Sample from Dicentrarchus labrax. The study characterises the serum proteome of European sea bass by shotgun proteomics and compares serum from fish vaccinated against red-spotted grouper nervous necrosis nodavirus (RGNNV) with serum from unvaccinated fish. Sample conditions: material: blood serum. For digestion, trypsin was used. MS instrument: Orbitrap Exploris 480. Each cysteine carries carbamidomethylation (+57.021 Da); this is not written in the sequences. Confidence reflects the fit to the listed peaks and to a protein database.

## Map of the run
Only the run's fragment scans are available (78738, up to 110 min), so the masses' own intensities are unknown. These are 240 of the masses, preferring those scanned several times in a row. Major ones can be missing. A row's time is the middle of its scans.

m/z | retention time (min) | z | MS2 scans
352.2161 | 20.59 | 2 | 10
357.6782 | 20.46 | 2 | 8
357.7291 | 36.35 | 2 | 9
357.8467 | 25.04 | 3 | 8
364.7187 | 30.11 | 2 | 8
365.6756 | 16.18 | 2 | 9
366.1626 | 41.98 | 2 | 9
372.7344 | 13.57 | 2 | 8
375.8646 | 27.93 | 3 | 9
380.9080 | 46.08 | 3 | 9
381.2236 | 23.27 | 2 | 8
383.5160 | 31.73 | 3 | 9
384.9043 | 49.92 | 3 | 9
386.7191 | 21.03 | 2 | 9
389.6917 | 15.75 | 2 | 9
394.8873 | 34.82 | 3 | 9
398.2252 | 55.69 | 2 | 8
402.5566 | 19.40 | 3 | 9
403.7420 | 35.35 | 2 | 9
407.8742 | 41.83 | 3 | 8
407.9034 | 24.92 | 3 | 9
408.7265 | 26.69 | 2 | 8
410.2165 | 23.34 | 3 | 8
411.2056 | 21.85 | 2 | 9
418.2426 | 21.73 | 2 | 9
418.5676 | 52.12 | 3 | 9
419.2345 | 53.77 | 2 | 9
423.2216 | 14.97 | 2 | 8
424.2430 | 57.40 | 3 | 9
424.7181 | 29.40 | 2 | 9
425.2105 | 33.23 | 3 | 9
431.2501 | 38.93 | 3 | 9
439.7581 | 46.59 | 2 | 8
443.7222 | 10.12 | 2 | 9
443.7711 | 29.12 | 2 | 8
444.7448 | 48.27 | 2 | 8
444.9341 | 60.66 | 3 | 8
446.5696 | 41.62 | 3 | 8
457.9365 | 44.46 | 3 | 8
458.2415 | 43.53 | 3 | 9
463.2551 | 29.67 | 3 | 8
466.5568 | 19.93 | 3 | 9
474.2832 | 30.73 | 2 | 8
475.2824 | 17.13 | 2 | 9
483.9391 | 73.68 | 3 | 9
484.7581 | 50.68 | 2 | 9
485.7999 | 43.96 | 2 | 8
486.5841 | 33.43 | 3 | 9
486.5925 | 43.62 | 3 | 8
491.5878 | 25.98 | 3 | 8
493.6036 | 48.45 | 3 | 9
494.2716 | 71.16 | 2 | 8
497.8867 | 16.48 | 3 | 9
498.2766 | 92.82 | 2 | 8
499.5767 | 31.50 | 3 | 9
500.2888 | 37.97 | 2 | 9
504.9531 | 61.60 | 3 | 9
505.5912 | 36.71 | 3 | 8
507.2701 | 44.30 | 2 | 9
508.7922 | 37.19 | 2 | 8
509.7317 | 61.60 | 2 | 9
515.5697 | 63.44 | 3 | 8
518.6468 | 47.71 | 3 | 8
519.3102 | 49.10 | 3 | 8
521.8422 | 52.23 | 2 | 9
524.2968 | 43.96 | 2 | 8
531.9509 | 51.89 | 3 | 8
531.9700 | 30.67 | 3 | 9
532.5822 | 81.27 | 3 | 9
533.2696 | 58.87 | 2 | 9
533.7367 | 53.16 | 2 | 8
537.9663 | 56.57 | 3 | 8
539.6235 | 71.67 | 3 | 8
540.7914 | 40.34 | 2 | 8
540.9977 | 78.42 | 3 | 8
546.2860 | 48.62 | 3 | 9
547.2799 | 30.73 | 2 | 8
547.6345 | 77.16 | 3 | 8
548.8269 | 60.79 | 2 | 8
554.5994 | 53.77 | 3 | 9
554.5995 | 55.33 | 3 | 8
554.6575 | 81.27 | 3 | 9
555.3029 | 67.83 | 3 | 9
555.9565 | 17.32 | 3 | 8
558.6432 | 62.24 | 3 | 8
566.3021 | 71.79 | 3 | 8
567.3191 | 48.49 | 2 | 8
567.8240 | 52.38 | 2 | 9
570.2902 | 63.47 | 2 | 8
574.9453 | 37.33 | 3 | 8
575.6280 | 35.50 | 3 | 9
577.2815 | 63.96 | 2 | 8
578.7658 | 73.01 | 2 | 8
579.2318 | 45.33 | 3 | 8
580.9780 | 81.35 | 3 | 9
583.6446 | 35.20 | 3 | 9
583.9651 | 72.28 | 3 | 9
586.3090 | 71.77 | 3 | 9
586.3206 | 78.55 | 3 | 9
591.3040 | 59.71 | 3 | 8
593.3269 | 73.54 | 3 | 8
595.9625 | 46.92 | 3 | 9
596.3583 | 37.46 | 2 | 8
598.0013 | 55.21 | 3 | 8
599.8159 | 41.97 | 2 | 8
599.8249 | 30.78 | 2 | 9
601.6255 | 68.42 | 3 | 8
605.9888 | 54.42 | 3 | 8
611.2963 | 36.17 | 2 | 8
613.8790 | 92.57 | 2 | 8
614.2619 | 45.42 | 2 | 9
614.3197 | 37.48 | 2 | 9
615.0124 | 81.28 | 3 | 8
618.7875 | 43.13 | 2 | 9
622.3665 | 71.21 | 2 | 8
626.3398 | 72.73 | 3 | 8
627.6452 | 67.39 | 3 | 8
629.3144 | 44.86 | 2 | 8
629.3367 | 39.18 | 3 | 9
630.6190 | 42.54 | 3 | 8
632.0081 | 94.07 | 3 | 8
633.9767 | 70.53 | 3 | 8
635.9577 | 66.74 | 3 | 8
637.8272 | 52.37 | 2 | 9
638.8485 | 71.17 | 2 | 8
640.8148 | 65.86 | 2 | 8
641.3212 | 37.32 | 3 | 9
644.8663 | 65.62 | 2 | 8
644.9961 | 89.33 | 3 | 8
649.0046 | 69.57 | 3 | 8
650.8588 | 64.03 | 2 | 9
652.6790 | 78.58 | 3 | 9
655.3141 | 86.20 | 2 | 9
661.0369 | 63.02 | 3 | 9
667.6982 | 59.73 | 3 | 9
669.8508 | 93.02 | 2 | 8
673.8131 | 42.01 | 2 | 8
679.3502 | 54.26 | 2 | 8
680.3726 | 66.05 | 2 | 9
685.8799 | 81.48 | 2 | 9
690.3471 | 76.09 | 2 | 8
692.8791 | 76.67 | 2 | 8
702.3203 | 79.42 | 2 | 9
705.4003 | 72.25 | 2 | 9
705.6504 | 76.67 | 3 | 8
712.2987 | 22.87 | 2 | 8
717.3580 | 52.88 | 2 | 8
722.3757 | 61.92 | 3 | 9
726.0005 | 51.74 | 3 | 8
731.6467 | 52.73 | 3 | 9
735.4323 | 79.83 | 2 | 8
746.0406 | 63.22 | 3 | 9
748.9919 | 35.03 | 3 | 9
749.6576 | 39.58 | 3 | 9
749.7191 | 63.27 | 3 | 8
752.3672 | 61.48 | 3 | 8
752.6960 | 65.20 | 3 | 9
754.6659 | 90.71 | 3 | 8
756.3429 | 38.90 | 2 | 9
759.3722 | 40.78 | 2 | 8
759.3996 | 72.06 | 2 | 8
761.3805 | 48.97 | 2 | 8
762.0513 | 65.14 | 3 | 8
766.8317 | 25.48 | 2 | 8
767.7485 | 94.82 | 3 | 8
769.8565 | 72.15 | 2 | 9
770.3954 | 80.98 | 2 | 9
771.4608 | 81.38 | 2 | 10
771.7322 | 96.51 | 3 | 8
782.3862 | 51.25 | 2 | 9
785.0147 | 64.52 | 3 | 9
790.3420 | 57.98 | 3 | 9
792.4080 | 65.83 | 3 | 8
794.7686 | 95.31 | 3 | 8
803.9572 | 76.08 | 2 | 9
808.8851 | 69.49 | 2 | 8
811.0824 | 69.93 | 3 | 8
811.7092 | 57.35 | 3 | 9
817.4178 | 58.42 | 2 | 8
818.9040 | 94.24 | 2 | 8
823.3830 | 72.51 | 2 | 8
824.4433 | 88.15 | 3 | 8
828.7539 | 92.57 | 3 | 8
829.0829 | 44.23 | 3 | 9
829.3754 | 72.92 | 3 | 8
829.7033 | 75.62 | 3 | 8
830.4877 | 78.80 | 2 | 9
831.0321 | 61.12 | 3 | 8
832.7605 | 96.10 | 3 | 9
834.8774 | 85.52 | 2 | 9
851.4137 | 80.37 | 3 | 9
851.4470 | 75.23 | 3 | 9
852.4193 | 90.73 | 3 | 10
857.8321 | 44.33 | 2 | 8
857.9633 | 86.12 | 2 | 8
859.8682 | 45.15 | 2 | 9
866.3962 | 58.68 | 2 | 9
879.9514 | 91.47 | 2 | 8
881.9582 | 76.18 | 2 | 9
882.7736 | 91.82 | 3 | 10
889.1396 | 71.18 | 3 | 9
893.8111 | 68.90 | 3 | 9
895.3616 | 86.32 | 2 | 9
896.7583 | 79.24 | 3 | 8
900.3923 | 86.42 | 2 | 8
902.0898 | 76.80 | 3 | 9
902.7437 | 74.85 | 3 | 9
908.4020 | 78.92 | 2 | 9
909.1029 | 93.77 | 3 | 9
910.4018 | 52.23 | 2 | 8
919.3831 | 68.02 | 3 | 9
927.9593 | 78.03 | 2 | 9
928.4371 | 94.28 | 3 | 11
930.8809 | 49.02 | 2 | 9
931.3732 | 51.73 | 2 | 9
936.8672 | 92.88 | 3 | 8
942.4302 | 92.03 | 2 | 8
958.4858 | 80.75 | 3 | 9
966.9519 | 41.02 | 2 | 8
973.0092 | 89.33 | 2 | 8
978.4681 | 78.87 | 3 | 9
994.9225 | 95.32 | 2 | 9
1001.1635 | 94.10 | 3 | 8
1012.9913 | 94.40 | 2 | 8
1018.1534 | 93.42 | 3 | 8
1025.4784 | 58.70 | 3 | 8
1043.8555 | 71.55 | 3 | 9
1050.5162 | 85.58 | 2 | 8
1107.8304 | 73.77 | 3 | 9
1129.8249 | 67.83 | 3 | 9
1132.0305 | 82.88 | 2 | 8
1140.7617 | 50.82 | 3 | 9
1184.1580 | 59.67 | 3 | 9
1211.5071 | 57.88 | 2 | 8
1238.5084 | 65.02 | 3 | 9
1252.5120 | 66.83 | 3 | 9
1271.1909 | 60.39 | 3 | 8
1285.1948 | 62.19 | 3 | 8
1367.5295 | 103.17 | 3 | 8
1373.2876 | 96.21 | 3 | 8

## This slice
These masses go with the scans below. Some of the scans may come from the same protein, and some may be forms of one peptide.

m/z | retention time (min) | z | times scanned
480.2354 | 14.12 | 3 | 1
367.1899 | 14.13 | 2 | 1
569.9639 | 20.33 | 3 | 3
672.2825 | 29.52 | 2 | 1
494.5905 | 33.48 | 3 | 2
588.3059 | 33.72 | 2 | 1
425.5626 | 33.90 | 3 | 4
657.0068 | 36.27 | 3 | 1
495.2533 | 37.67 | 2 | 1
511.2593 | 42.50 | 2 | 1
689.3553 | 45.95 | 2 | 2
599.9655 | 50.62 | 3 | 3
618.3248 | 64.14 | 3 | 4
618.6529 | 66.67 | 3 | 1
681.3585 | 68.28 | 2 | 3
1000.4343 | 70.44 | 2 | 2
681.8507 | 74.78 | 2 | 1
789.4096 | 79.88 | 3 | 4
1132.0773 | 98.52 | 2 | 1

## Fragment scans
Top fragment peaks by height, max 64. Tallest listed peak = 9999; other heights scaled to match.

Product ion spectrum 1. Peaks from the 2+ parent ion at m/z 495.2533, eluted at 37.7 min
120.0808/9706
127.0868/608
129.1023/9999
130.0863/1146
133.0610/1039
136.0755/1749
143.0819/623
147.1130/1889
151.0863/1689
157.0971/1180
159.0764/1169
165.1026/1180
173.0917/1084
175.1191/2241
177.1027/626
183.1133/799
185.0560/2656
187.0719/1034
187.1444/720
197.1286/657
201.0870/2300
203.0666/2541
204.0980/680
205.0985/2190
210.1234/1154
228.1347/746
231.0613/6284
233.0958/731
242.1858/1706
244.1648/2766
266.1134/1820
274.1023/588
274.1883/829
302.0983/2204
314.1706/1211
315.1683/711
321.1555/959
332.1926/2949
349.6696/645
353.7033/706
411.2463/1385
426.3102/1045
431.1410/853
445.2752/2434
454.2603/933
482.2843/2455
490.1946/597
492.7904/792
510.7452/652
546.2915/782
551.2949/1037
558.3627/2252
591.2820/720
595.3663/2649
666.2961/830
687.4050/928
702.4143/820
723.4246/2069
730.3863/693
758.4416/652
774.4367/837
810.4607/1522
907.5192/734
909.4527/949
Best hit: DDAELLKAN with an M+1 precursor (0.99)
Protein: Protein AMBP (LOC127370529, A0A8P4GKL5)
Marked peaks:
133.0610,y1
187.0719,y2-17
203.0666,a2
204.0980,y2
231.0613,b2
274.1023,a3
302.0983,b3
314.1706,AEL internal
315.1683,y3-17
332.1926,y3
426.3102,LLKA internal
431.1410,b4
445.2752,y4
558.3627,y5
687.4050,y6
758.4416,y7

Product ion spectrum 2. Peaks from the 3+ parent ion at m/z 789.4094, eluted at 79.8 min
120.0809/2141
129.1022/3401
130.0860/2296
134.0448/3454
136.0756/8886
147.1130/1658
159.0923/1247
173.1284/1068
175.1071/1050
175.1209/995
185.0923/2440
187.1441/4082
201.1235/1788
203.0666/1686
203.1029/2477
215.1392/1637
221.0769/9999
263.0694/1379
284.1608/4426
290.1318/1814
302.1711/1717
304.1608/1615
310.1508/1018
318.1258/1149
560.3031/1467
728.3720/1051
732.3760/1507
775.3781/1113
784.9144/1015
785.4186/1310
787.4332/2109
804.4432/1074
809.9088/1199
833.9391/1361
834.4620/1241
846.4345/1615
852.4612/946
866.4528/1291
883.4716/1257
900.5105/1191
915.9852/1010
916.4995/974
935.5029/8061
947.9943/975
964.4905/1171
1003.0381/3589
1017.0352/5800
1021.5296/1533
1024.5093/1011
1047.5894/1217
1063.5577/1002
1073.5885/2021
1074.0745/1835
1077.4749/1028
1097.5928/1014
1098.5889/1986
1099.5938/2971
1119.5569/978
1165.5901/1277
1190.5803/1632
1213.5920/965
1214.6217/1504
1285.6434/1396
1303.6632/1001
Best hit: TAHALENGLGVIACIGEKLDER (0.90)
Protein: Triosephosphate isomerase (tpi1b, A0A8C4EEL3)
Marked peaks:
175.1209,y1
304.1608,y2
310.1508,b3
846.4345,y7
964.4905,b10
1063.5577,b11
1119.5569,y9
1190.5803,y10
1285.6434,y11-18
1303.6632,y11

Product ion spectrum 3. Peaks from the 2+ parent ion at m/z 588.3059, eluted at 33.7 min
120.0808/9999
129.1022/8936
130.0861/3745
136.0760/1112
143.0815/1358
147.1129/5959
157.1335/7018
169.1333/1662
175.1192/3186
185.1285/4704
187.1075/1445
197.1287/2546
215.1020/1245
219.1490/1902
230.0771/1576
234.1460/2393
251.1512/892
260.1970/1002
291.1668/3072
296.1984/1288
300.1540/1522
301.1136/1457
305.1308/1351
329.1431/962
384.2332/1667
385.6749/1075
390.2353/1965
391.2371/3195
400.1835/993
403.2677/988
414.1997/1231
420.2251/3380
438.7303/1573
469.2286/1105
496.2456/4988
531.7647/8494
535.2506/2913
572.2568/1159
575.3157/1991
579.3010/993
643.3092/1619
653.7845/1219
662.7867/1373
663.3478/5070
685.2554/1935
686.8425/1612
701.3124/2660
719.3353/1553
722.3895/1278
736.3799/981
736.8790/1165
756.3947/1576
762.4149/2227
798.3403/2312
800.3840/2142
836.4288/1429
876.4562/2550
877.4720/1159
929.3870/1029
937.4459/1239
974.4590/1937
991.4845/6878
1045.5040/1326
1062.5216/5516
Best hit: IADNVKDWSK (0.99)
Protein: Triosephosphate isomerase (tpi1b, A0A8C4EEL3)
Marked peaks:
129.1022,y1-18
130.0861,y1-17
147.1129,y1
157.1335,a2
185.1285,b2
230.0771,DN internal
234.1460,y2
300.1540,b3
301.1136,ADN internal
329.1431,DNV internal
400.1835,ADNV internal
414.1997,b4
420.2251,y3
438.7303,y7^2
496.2456,y8^2
531.7647,y9^2
535.2506,y4
579.3010,prec-18^2
663.3478,y5
756.3947,b7
762.4149,y6
876.4562,y7
974.4590,y8-17
991.4845,y8
1045.5040,y9-17
1062.5216,y9

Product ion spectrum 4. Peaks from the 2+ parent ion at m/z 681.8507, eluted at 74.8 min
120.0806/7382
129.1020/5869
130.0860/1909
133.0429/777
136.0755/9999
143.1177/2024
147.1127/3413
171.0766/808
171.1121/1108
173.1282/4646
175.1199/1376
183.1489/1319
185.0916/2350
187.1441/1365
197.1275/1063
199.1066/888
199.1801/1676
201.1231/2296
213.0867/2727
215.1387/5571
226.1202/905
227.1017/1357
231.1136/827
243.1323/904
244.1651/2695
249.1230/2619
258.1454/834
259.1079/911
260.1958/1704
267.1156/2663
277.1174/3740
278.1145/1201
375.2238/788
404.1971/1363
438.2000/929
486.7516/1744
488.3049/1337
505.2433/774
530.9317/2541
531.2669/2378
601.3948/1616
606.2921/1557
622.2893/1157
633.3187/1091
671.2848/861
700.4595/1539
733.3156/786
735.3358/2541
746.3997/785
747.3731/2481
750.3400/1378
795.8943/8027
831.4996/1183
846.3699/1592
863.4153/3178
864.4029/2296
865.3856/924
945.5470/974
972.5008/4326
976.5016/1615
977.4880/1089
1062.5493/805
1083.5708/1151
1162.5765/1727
Best hit: SLGELIQTMN[Deamidated]GAK (0.85)
Protein: Triosephosphate isomerase (tpi1b, A0A8C4EEL3)
Marked peaks:
129.1020,y1-18
130.0860,y1-17
147.1127,y1
173.1282,a2
201.1231,b2
258.1454,b3
622.2893,y6
733.3156,y7-17
750.3400,y7
863.4153,y8
976.5016,y9
1162.5765,y11

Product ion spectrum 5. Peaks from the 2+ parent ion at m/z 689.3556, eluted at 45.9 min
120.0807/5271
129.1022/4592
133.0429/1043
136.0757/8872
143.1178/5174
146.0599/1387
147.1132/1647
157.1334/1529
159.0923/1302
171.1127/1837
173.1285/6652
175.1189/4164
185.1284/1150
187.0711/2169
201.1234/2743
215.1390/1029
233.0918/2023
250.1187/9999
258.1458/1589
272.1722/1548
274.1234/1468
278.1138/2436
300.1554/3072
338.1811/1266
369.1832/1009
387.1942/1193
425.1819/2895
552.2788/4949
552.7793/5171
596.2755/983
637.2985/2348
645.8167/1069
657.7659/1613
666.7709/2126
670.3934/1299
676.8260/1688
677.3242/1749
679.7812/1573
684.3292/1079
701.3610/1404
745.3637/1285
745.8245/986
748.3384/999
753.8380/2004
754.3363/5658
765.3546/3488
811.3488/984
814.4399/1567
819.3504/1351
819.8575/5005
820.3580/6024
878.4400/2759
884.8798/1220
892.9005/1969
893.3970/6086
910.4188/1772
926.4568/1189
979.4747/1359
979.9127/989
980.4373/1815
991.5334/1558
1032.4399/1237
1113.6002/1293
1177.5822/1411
Relative to scan 4, the neutral mass is about 15.01 Da heavier. The peaks in common include scan 4's b2, b3 and y1. Shifted by that mass: scan 4's y6 to 637.2985, y7 to 765.3546, y8 to 878.4400, y9 to 991.5334, y11 to 1177.5822.
Best hit: SLGELIQTM[Oxidation]NGAK (0.99)
Protein: Triosephosphate isomerase (tpi1b, A0A8C4EEL3)
Marked peaks:
129.1022,y1-18
147.1132,y1
173.1285,a2
201.1234,b2
258.1458,b3
300.1554,LGE internal
369.1832,b4-18
552.2788,y10-17^2
552.7793,y10-17^2 isotope
637.2985,y6
701.3610,y7-64
748.3384,y7-17
765.3546,y7
814.4399,y8-64
878.4400,y8
991.5334,y9
1177.5822,y11

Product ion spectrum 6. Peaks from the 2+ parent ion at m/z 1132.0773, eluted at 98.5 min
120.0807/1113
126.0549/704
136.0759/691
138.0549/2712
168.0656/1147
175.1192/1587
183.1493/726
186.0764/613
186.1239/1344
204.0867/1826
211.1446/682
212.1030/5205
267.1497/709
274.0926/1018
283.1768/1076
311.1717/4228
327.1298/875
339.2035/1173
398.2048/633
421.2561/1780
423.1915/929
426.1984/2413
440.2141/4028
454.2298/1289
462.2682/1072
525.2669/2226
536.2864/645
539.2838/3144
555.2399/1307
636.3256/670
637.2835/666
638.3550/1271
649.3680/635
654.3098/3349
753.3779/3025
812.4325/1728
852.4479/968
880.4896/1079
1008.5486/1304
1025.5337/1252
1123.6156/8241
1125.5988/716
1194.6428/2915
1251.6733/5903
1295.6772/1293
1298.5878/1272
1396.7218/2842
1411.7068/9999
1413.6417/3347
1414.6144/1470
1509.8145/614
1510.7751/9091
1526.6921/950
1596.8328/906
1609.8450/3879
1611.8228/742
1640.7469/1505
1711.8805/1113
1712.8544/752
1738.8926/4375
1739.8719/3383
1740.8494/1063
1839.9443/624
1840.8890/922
Best hit: VDPNVEVVCGAPTIYLDFVR (0.99)
Protein: Triosephosphate isomerase (tpi1b, A0A8C4EEL3)
Marked peaks:
120.0807,Imm-F
136.0759,Imm-Y
175.1192,y1
212.1030,PN internal
311.1717,PNV internal
327.1298,DPN internal
398.2048,a4
421.2561,y3
426.1984,b4
440.2141,PNVE internal
525.2669,b5
536.2864,y4
539.2838,PNVEV internal
637.2835,b6-17
638.3550,PNVEVV internal
649.3680,y5
654.3098,b6
753.3779,b7
812.4325,y6
852.4479,b8
1008.5486,y8-18
1123.6156,y9
1194.6428,y10
1251.6733,y11
1411.7068,y12
1510.7751,y13
1609.8450,y14
1738.8926,y15

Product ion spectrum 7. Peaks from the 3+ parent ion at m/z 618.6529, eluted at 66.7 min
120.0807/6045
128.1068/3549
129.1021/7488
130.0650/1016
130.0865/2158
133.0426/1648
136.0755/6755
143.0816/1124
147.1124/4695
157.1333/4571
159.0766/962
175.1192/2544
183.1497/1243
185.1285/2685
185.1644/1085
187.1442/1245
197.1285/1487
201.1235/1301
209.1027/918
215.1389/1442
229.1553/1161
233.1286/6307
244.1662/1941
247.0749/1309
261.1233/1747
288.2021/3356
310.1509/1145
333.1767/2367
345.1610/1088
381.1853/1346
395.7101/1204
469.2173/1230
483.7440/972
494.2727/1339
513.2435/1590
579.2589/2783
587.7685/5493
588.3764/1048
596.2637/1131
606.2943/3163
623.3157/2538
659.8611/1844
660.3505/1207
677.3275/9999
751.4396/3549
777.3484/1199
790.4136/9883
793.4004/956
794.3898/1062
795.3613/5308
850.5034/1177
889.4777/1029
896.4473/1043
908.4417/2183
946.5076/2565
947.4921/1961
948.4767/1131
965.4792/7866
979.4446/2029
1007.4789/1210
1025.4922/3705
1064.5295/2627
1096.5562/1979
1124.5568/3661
Best hit: TAHALEN[Deamidated]GLGVIACIGEK (0.95)
Protein: Triosephosphate isomerase (tpi1b, A0A8C4EEL3)
Marked peaks:
129.1021,y1-18
130.0865,y1-17
133.0426,Imm-C(cam)
147.1124,y1
310.1509,b3
333.1767,y3
345.1610,IAC internal
381.1853,b4
395.7101,y7^2
494.2727,b5
606.2943,y5
623.3157,b6
677.3275,y6
777.3484,b8-18
790.4136,y7
795.3613,b8
889.4777,y8
908.4417,b9
946.5076,y9
965.4792,b10
1064.5295,b11

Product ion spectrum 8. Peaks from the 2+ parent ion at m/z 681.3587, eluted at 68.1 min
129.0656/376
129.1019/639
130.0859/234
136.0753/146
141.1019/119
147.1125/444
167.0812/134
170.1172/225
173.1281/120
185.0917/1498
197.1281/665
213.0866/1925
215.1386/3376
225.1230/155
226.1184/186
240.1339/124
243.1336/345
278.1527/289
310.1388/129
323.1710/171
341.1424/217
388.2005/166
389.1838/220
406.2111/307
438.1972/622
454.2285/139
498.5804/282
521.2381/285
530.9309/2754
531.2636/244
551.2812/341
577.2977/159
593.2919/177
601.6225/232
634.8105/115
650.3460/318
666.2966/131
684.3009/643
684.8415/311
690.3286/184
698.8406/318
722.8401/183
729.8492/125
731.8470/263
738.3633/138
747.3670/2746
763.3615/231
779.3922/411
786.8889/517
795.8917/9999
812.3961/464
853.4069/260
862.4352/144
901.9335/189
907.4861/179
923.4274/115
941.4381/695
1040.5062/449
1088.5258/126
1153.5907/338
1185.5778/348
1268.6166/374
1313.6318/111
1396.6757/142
Best hit: SLGELIQTMNGAK (0.60)
Protein: Triosephosphate isomerase (tpi1b, A0A8C4EEL3), if the peptide is right
Marked peaks:
129.1019,y1-18
130.0859,y1-17
147.1125,y1
173.1281,a2
240.1339,b3-18
862.4352,y8

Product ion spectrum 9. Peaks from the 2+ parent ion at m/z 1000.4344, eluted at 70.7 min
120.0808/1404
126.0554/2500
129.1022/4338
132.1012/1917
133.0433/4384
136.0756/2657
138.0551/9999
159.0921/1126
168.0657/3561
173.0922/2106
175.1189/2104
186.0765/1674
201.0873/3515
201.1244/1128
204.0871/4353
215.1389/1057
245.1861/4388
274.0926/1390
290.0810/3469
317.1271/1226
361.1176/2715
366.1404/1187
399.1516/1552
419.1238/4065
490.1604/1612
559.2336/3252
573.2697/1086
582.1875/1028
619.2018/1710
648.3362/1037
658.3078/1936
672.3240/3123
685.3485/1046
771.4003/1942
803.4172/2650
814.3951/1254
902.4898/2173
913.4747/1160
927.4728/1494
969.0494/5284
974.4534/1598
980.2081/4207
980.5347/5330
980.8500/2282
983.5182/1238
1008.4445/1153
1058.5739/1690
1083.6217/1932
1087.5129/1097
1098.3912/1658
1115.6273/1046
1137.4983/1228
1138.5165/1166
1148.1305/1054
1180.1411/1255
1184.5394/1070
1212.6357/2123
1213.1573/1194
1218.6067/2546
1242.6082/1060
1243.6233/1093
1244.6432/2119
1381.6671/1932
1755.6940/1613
Best hit: AECEEYCGVVKDDAELL (0.99)
Protein: Protein AMBP (LOC127370529, A0A8P4GKL5)
Marked peaks:
132.1012,y1
133.0433,Imm-C(cam)
136.0756,Imm-Y
173.0922,a2
201.0873,b2
245.1861,y2
317.1271,CGV internal
361.1176,b3
419.1238,ECE internal
490.1604,b4
582.1875,CEEY internal
619.2018,b5
803.4172,y7
902.4898,y8
1058.5739,y10
1098.3912,b9
1218.6067,y11
1381.6671,y12
1755.6940,b15

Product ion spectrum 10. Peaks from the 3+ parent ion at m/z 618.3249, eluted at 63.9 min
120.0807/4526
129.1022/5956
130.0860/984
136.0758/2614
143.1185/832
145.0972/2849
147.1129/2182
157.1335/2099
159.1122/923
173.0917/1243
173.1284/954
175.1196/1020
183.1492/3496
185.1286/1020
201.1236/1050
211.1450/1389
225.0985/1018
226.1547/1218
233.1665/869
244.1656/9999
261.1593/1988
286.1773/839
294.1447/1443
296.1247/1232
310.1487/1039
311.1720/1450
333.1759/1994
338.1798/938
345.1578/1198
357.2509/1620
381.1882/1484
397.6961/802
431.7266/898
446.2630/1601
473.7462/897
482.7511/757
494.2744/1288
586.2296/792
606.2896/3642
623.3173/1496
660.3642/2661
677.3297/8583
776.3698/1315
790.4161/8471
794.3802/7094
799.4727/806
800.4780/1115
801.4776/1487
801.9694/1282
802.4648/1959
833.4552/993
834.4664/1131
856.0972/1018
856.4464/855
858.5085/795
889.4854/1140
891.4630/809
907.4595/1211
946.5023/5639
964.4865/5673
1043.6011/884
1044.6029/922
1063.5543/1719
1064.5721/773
Compared with scan 7, this peptide measures about 0.98 Da lighter. Shared peaks include that scan's b6, y1, y3, y5, y6, y7, y8 and y9. Shifted by that mass: scan 7's b8 to 794.3802, b9 to 907.4595, b10 to 964.4865, b11 to 1063.5543.
Best hit: TAHALENGLGVIACIGEK (0.99)
Protein: Triosephosphate isomerase (tpi1b, A0A8C4EEL3)
Marked peaks:
129.1022,y1-18
130.0860,y1-17
145.0972,a2
147.1129,y1
157.1335,AL-28 internal
173.0917,b2
185.1286,AL internal
310.1487,b3
333.1759,y3
345.1578,IAC internal
381.1882,b4
397.6961,b8^2
446.2630,y4
473.7462,y9^2
482.7511,b10^2
494.2744,b5
606.2896,y5
623.3173,b6
677.3297,y6
776.3698,b8-18
790.4161,y7
794.3802,b8
889.4854,y8
907.4595,b9
946.5023,y9
964.4865,b10
1063.5543,b11

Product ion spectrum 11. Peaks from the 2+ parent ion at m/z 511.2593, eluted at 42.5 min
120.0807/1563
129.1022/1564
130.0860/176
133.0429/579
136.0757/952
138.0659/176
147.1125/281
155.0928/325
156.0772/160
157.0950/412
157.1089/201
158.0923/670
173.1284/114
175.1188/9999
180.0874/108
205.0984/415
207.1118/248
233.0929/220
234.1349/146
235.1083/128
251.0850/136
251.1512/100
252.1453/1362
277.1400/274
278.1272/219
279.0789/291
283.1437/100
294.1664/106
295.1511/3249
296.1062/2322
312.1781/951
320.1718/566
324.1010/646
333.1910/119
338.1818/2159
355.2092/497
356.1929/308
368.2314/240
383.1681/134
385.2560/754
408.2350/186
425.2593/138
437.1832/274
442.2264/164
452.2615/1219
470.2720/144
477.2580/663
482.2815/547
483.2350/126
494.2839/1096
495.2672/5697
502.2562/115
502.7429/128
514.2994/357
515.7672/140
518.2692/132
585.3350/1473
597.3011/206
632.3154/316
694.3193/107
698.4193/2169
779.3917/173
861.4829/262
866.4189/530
Best hit: CYLAEPLR (0.99)
Protein: C-type lectin domain family 3 member B (LOC127358487, A0A8C4DZC9)
Marked peaks:
133.0429,a1
136.0757,Imm-Y
157.1089,y1-18
158.0923,y1-17
175.1188,y1
296.1062,a2
324.1010,b2
368.2314,y3-17
385.2560,y3
437.1832,b3
502.2562,prec-18^2
502.7429,prec-17^2
514.2994,y4
585.3350,y5
698.4193,y6
861.4829,y7

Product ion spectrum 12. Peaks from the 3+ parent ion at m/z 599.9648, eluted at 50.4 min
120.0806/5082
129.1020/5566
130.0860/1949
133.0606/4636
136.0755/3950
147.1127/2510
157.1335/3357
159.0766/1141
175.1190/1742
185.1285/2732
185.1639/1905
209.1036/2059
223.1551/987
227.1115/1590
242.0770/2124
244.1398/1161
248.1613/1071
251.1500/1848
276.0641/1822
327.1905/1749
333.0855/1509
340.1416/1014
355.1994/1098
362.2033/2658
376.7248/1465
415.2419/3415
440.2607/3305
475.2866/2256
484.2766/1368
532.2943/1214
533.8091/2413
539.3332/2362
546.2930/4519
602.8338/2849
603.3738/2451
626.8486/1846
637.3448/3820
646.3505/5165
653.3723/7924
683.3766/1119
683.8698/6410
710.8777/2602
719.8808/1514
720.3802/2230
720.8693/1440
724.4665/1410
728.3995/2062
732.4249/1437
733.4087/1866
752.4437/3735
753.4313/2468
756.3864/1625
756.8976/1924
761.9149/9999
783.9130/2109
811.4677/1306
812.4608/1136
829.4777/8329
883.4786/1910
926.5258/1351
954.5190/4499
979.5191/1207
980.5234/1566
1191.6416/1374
Best hit: DCGVNWVILGHSERR (0.99)
Protein: Triosephosphate isomerase (tpi1b, A0A8C4EEL3)
Marked peaks:
175.1190,y1
276.0641,b2
333.0855,b3
484.2766,y8^2
533.8091,y9^2
626.8486,y10^2
683.8698,y11^2
733.4087,y12^2
761.9149,y13^2

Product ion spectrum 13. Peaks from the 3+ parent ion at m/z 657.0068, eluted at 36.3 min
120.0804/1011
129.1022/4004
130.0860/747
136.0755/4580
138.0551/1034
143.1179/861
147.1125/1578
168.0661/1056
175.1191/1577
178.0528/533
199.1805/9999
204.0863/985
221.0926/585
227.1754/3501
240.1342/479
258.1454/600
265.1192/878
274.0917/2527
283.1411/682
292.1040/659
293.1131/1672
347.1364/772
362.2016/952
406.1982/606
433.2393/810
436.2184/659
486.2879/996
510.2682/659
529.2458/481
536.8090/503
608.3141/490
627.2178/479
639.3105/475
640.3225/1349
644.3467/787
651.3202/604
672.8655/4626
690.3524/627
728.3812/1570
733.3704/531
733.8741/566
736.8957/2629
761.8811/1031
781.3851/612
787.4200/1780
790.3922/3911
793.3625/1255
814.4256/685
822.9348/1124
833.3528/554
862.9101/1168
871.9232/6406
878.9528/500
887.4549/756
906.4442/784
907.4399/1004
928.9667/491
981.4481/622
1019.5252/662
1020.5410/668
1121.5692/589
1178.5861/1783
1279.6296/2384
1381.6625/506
Best hit: IIYGGSVTGGTCKELASQK (0.99)
Protein: Triosephosphate isomerase (tpi1b, A0A8C4EEL3)
Marked peaks:
129.1022,y1-18
130.0860,y1-17
136.0755,Imm-Y
147.1125,y1
199.1805,a2
221.0926,YG internal
227.1754,b2
258.1454,y2-17
362.2016,y3
433.2393,y4
639.3105,b13-17^2
640.3225,y12^2
733.3704,y14^2
733.8741,y14^2 isotope
761.8811,y15^2
781.3851,y16-18^2
790.3922,y16^2
862.9101,y17-18^2
871.9232,y17^2
887.4549,b10-18
1121.5692,y10
1178.5861,y11
1279.6296,y12

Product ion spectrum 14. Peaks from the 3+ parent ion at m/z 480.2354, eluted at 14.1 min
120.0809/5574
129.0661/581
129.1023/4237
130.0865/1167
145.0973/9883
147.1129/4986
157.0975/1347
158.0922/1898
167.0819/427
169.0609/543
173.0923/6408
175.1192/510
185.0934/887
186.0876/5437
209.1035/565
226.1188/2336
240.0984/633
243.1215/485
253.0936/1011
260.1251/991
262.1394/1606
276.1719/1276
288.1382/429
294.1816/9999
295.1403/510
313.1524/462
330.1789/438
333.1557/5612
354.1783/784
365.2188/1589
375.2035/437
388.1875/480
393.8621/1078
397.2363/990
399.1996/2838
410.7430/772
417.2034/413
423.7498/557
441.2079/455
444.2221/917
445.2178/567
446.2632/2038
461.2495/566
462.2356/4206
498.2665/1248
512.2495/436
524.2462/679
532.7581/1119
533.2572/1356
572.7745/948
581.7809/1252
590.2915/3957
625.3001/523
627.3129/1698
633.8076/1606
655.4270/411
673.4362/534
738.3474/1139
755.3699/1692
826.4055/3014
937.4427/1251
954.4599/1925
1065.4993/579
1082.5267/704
Best hit: TASPQQAQEVHDK (0.99)
Protein: Triosephosphate isomerase (tpi1b, A0A8C4EEL3)
Marked peaks:
129.1023,y1-18
130.0865,y1-17
145.0973,a2
147.1129,y1
157.0975,SP-28 internal
167.0819,SP-18 internal
173.0923,b2
185.0934,SP internal
226.1188,PQ internal
253.0936,HD internal
260.1251,b3
262.1394,y2
295.1403,SPQ-18 internal
313.1524,SPQ internal
354.1783,PQQ internal
393.8621,y10^3
399.1996,y3
441.2079,SPQQ internal
498.2665,y4
532.7581,y9-18^2
533.2572,y9-17^2
581.7809,y10-17^2
590.2915,y10^2
625.3001,y11-17^2
627.3129,y5
633.8076,y11^2
738.3474,y6-17
755.3699,y6
826.4055,y7
937.4427,y8-17
954.4599,y8
1065.4993,y9-17
1082.5267,y9

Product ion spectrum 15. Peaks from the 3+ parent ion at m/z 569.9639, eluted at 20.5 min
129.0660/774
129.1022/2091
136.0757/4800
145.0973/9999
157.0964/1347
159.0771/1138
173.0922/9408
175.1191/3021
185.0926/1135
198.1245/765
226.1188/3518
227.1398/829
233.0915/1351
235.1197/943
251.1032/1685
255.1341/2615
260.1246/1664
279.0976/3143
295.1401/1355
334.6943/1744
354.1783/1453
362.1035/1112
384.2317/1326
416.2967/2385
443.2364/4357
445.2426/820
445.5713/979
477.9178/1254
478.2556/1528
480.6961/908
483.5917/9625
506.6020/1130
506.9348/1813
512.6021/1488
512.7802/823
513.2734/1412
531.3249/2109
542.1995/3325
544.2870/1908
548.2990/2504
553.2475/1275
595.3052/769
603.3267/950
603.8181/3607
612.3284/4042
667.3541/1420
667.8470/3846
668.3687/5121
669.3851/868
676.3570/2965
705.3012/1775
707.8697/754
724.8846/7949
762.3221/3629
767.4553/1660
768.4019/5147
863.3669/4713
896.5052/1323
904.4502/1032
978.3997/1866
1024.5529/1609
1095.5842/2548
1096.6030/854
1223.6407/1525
Relative to scan 14, the neutral mass is about 269.19 Da heavier. Shared peaks include scan 14's b2 and b3. Moved by the same mass: that scan's y1 to 416.2967 (y3 here), y2 to 531.3249 (y4 here), y4 to 767.4553 (y6 here), y6 to 1024.5529 (y8 here), y7 to 1095.5842 (y9 here).
Best hit: TASPQQAQEVHDKLR (0.99)
Protein: Triosephosphate isomerase (tpi1b, A0A8C4EEL3)
Marked peaks:
145.0973,a2
157.0964,SP-28 internal
159.0771,AS internal
173.0922,b2
175.1191,y1
185.0926,SP internal
198.1245,PQ-28 internal
226.1188,PQ internal
260.1246,b3
334.6943,y5^2
354.1783,PQQ internal
384.2317,y6^2
416.2967,y3
483.5917,y12^3
512.6021,y13^3
512.7802,y8^2
531.3249,y4
548.2990,y9^2
603.3267,y10-18^2
603.8181,y10-17^2
612.3284,y10^2
667.3541,y11-18^2
667.8470,y11-17^2
676.3570,y11^2
724.8846,y12^2
767.4553,y6
768.4019,y13^2
1024.5529,y8
1095.5842,y9
1223.6407,y10

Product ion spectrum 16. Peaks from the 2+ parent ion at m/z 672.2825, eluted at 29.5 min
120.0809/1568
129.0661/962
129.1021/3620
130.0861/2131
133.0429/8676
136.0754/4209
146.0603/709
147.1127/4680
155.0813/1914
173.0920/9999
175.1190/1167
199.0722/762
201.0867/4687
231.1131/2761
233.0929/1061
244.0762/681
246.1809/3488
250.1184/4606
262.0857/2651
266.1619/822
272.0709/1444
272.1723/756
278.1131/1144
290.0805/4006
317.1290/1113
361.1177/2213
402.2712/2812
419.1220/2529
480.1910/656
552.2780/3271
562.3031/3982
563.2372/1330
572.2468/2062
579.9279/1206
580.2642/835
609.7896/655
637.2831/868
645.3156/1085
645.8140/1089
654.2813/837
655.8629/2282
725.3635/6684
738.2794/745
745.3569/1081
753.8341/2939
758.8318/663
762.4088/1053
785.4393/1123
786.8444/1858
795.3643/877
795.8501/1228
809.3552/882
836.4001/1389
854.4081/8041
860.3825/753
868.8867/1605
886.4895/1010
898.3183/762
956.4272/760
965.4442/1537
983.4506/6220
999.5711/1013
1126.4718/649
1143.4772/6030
Compared with scan 9, this peptide measures about 656.30 Da lighter. Shared peaks include that scan's b2 and b3. Moved by the same mass: scan 9's y7 to 147.1127 (y1 here), y8 to 246.1809 (y2 here), y10 to 402.2712 (y4 here), y11 to 562.3031 (y5 here), y12 to 725.3635 (y6 here).
Best hit: AECEEYCGVVK (0.99)
Protein: Protein AMBP (LOC127370529, A0A8P4GKL5)
Marked peaks:
129.1021,y1-18
130.0861,y1-17
133.0429,Imm-C(cam)
136.0754,Imm-Y
147.1127,y1
173.0920,a2
201.0867,b2
246.1809,y2
262.0857,EC-28 internal
272.0709,EC-18 internal
290.0805,EC internal
317.1290,CGV internal
361.1177,b3
402.2712,y4
419.1220,ECE internal
480.1910,YCGV internal
562.3031,y5
563.2372,y9-18^2
572.2468,y9^2
725.3635,y6
836.4001,y7-18
854.4081,y7
965.4442,y8-18
983.4506,y8
1143.4772,y9

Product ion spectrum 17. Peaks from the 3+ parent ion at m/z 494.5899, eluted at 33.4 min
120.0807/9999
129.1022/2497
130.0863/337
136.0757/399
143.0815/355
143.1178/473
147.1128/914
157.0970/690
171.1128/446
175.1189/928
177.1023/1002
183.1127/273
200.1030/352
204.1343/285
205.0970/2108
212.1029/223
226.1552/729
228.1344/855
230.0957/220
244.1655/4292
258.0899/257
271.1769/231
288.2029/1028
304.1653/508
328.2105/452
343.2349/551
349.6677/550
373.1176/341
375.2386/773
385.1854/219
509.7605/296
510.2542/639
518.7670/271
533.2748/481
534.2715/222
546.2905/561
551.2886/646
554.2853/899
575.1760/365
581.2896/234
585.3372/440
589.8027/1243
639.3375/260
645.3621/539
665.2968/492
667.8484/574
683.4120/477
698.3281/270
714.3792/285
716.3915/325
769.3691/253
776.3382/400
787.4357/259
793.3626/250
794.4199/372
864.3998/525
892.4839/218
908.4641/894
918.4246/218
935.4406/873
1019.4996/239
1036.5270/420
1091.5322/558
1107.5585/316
Best hit: FGVAAQNCYKVPK (0.99)
Protein: Triosephosphate isomerase (tpi1b, A0A8C4EEL3)
Marked peaks:
120.0807,Imm-F
129.1022,y1-18
130.0863,y1-17
136.0757,Imm-Y
143.0815,AA internal
143.1178,VA-28 internal
147.1128,y1
157.0970,GV internal
171.1128,VA internal
177.1023,a2
200.1030,AQ internal
205.0970,b2
226.1552,y2-18
228.1344,GVA internal
244.1655,y2
304.1653,b3
343.2349,y3
385.1854,AAQN internal
510.2542,y8-17^2
518.7670,y8^2
554.2853,y9^2
581.2896,y10-17^2
589.8027,y10^2
639.3375,y11^2
667.8484,y12^2
794.4199,y6
908.4641,y7
1019.4996,y8-17
1036.5270,y8
1107.5585,y9
Probable co-eluting peptide: AHGATIM[Oxidation]AAVGDAVGK [z=3] - y2 204.1343, y6 546.2905, b7 698.3281, y8 716.3915, b8 769.3691, y9 787.4357

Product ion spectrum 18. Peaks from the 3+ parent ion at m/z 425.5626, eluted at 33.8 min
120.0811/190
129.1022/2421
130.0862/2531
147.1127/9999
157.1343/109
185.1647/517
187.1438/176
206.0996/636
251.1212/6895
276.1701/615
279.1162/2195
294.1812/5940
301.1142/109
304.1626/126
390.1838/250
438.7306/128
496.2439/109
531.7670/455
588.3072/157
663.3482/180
Compared with scan 3, the neutral mass is about 99.07 Da heavier. The peaks in common include scan 3's y1, y5, y7^2, y8^2 and y9^2.
Best hit: VIADNVKDWSK (0.99)
Protein: Triosephosphate isomerase (tpi1b, A0A8C4EEL3)
Marked peaks:
129.1022,y1-18
130.0862,y1-17
147.1127,y1
185.1647,a2
301.1142,ADN internal
438.7306,y7^2
496.2439,y8^2
531.7670,y9^2
588.3072,y10^2
663.3482,y5

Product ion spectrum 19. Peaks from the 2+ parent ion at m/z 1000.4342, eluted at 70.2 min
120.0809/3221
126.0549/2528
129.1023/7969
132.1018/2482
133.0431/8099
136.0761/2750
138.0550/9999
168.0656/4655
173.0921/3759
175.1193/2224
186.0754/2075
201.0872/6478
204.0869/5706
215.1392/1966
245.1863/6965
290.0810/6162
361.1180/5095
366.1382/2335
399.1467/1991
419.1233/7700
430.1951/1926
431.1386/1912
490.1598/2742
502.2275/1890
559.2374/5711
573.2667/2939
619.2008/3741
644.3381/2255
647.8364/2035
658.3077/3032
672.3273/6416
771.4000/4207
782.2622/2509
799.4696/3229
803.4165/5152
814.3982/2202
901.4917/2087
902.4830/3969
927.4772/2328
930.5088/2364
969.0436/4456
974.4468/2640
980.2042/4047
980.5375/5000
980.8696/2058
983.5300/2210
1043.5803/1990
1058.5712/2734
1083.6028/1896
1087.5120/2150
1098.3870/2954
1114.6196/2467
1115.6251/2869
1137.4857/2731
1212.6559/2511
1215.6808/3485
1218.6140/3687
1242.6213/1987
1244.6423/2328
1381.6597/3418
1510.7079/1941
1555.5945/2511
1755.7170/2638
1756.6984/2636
Same precursor as scan 9 and at about the same time. Recurring here: scan 9's b9, y1, y2, y7, y8, y10, y11 and y12.
Best hit: AECEEYCGVVKDDAELL (0.99)
Protein: Protein AMBP (LOC127370529, A0A8P4GKL5)
Marked peaks:
132.1018,y1
133.0431,Imm-C(cam)
136.0761,Imm-Y
173.0921,a2
201.0872,b2
245.1863,y2
361.1180,b3
419.1233,ECE internal
430.1951,KDDA internal
431.1386,DDAE internal
490.1598,b4
619.2008,b5
782.2622,b6
803.4165,y7
902.4830,y8
983.5300,y9-18
1058.5712,y10
1098.3870,b9
1218.6140,y11
1381.6597,y12
1510.7079,y13
1555.5945,b13

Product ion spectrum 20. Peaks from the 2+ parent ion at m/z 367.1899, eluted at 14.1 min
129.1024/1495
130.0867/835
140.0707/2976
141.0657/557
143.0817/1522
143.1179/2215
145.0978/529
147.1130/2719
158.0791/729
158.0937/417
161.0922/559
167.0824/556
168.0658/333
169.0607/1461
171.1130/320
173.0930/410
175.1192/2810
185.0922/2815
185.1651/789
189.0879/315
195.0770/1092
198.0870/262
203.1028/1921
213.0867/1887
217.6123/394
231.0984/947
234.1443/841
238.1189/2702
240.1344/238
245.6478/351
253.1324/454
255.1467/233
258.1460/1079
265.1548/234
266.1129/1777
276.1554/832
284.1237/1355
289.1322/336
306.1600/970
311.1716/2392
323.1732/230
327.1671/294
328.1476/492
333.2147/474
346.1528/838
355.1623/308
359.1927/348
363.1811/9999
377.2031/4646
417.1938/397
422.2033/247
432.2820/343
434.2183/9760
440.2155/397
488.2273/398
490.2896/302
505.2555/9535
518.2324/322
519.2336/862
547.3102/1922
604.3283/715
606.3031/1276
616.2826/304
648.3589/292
Best hit: EGGITEK (0.99)
Protein: Triosephosphate isomerase (tpi1b, A0A8C4EEL3)
Marked peaks:
129.1024,y1-18
130.0867,y1-17
147.1130,y1
169.0607,b2-18
245.6478,y4^2
258.1460,y2-18
265.1548,y5-18^2
276.1554,y2
359.1927,y3-18
377.2031,y3
440.2155,b5-18
490.2896,y4
547.3102,y5
604.3283,y6
Probable co-eluting peptide: ETAAGMR [z=2] - y1 175.1192, b2 231.0984, y2 306.1600, y3 363.1811, y4 434.2183, y5 505.2555, y6 606.3031

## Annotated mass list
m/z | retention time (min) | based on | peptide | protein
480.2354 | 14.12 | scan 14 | TASPQQAQEVHDK | tpi1b
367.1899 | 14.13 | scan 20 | EGGITEK | tpi1b
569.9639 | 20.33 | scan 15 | TASPQQAQEVHDKLR | tpi1b
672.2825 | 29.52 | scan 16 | AECEEYCGVVK | Protein AMBP (A0A8P4GKL5)
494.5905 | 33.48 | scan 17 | FGVAAQNCYKVPK | tpi1b
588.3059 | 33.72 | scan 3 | IADNVKDWSK | tpi1b
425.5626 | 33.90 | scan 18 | VIADNVKDWSK | tpi1b
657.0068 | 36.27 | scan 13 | IIYGGSVTGGTCKELASQK | tpi1b
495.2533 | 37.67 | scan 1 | DDAELLKAN with an M+1 precursor | Protein AMBP (A0A8P4GKL5)
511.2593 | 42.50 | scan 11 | CYLAEPLR | C-type lectin domain family 3 member B (A0A8C4DZC9)
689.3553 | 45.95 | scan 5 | SLGELIQTM[Oxidation]NGAK | tpi1b
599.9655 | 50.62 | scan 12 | DCGVNWVILGHSERR | tpi1b
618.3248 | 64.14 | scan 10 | TAHALENGLGVIACIGEK | tpi1b
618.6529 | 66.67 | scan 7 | TAHALEN[Deamidated]GLGVIACIGEK | tpi1b
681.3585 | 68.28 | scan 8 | SLGELIQTMNGAK (uncertain) | tpi1b, if the peptide is right
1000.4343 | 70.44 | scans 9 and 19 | AECEEYCGVVKDDAELL | Protein AMBP (A0A8P4GKL5)
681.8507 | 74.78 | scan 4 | SLGELIQTMN[Deamidated]GAK | tpi1b
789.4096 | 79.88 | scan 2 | TAHALENGLGVIACIGEKLDER | tpi1b
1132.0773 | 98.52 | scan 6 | VDPNVEVVCGAPTIYLDFVR | tpi1b

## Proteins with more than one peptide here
- Scans 1, 9, 16 and 19: 3 peptides of Protein AMBP (LOC127370529, A0A8P4GKL5). These scans cover residues 337-356 of its 356 residues.
- Scans 2, 3, 4, 5, 6, 7, 10, 12, 13, 14, 15, 17, 18 and 20: 12 peptides of Triosephosphate isomerase (tpi1b, A0A8C4EEL3). These scans cover residues 19-51, 58-70, 84-98, 112-140, 148-158, 174-188 and 205-223 of its 247 residues. Scan 8 may belong here too.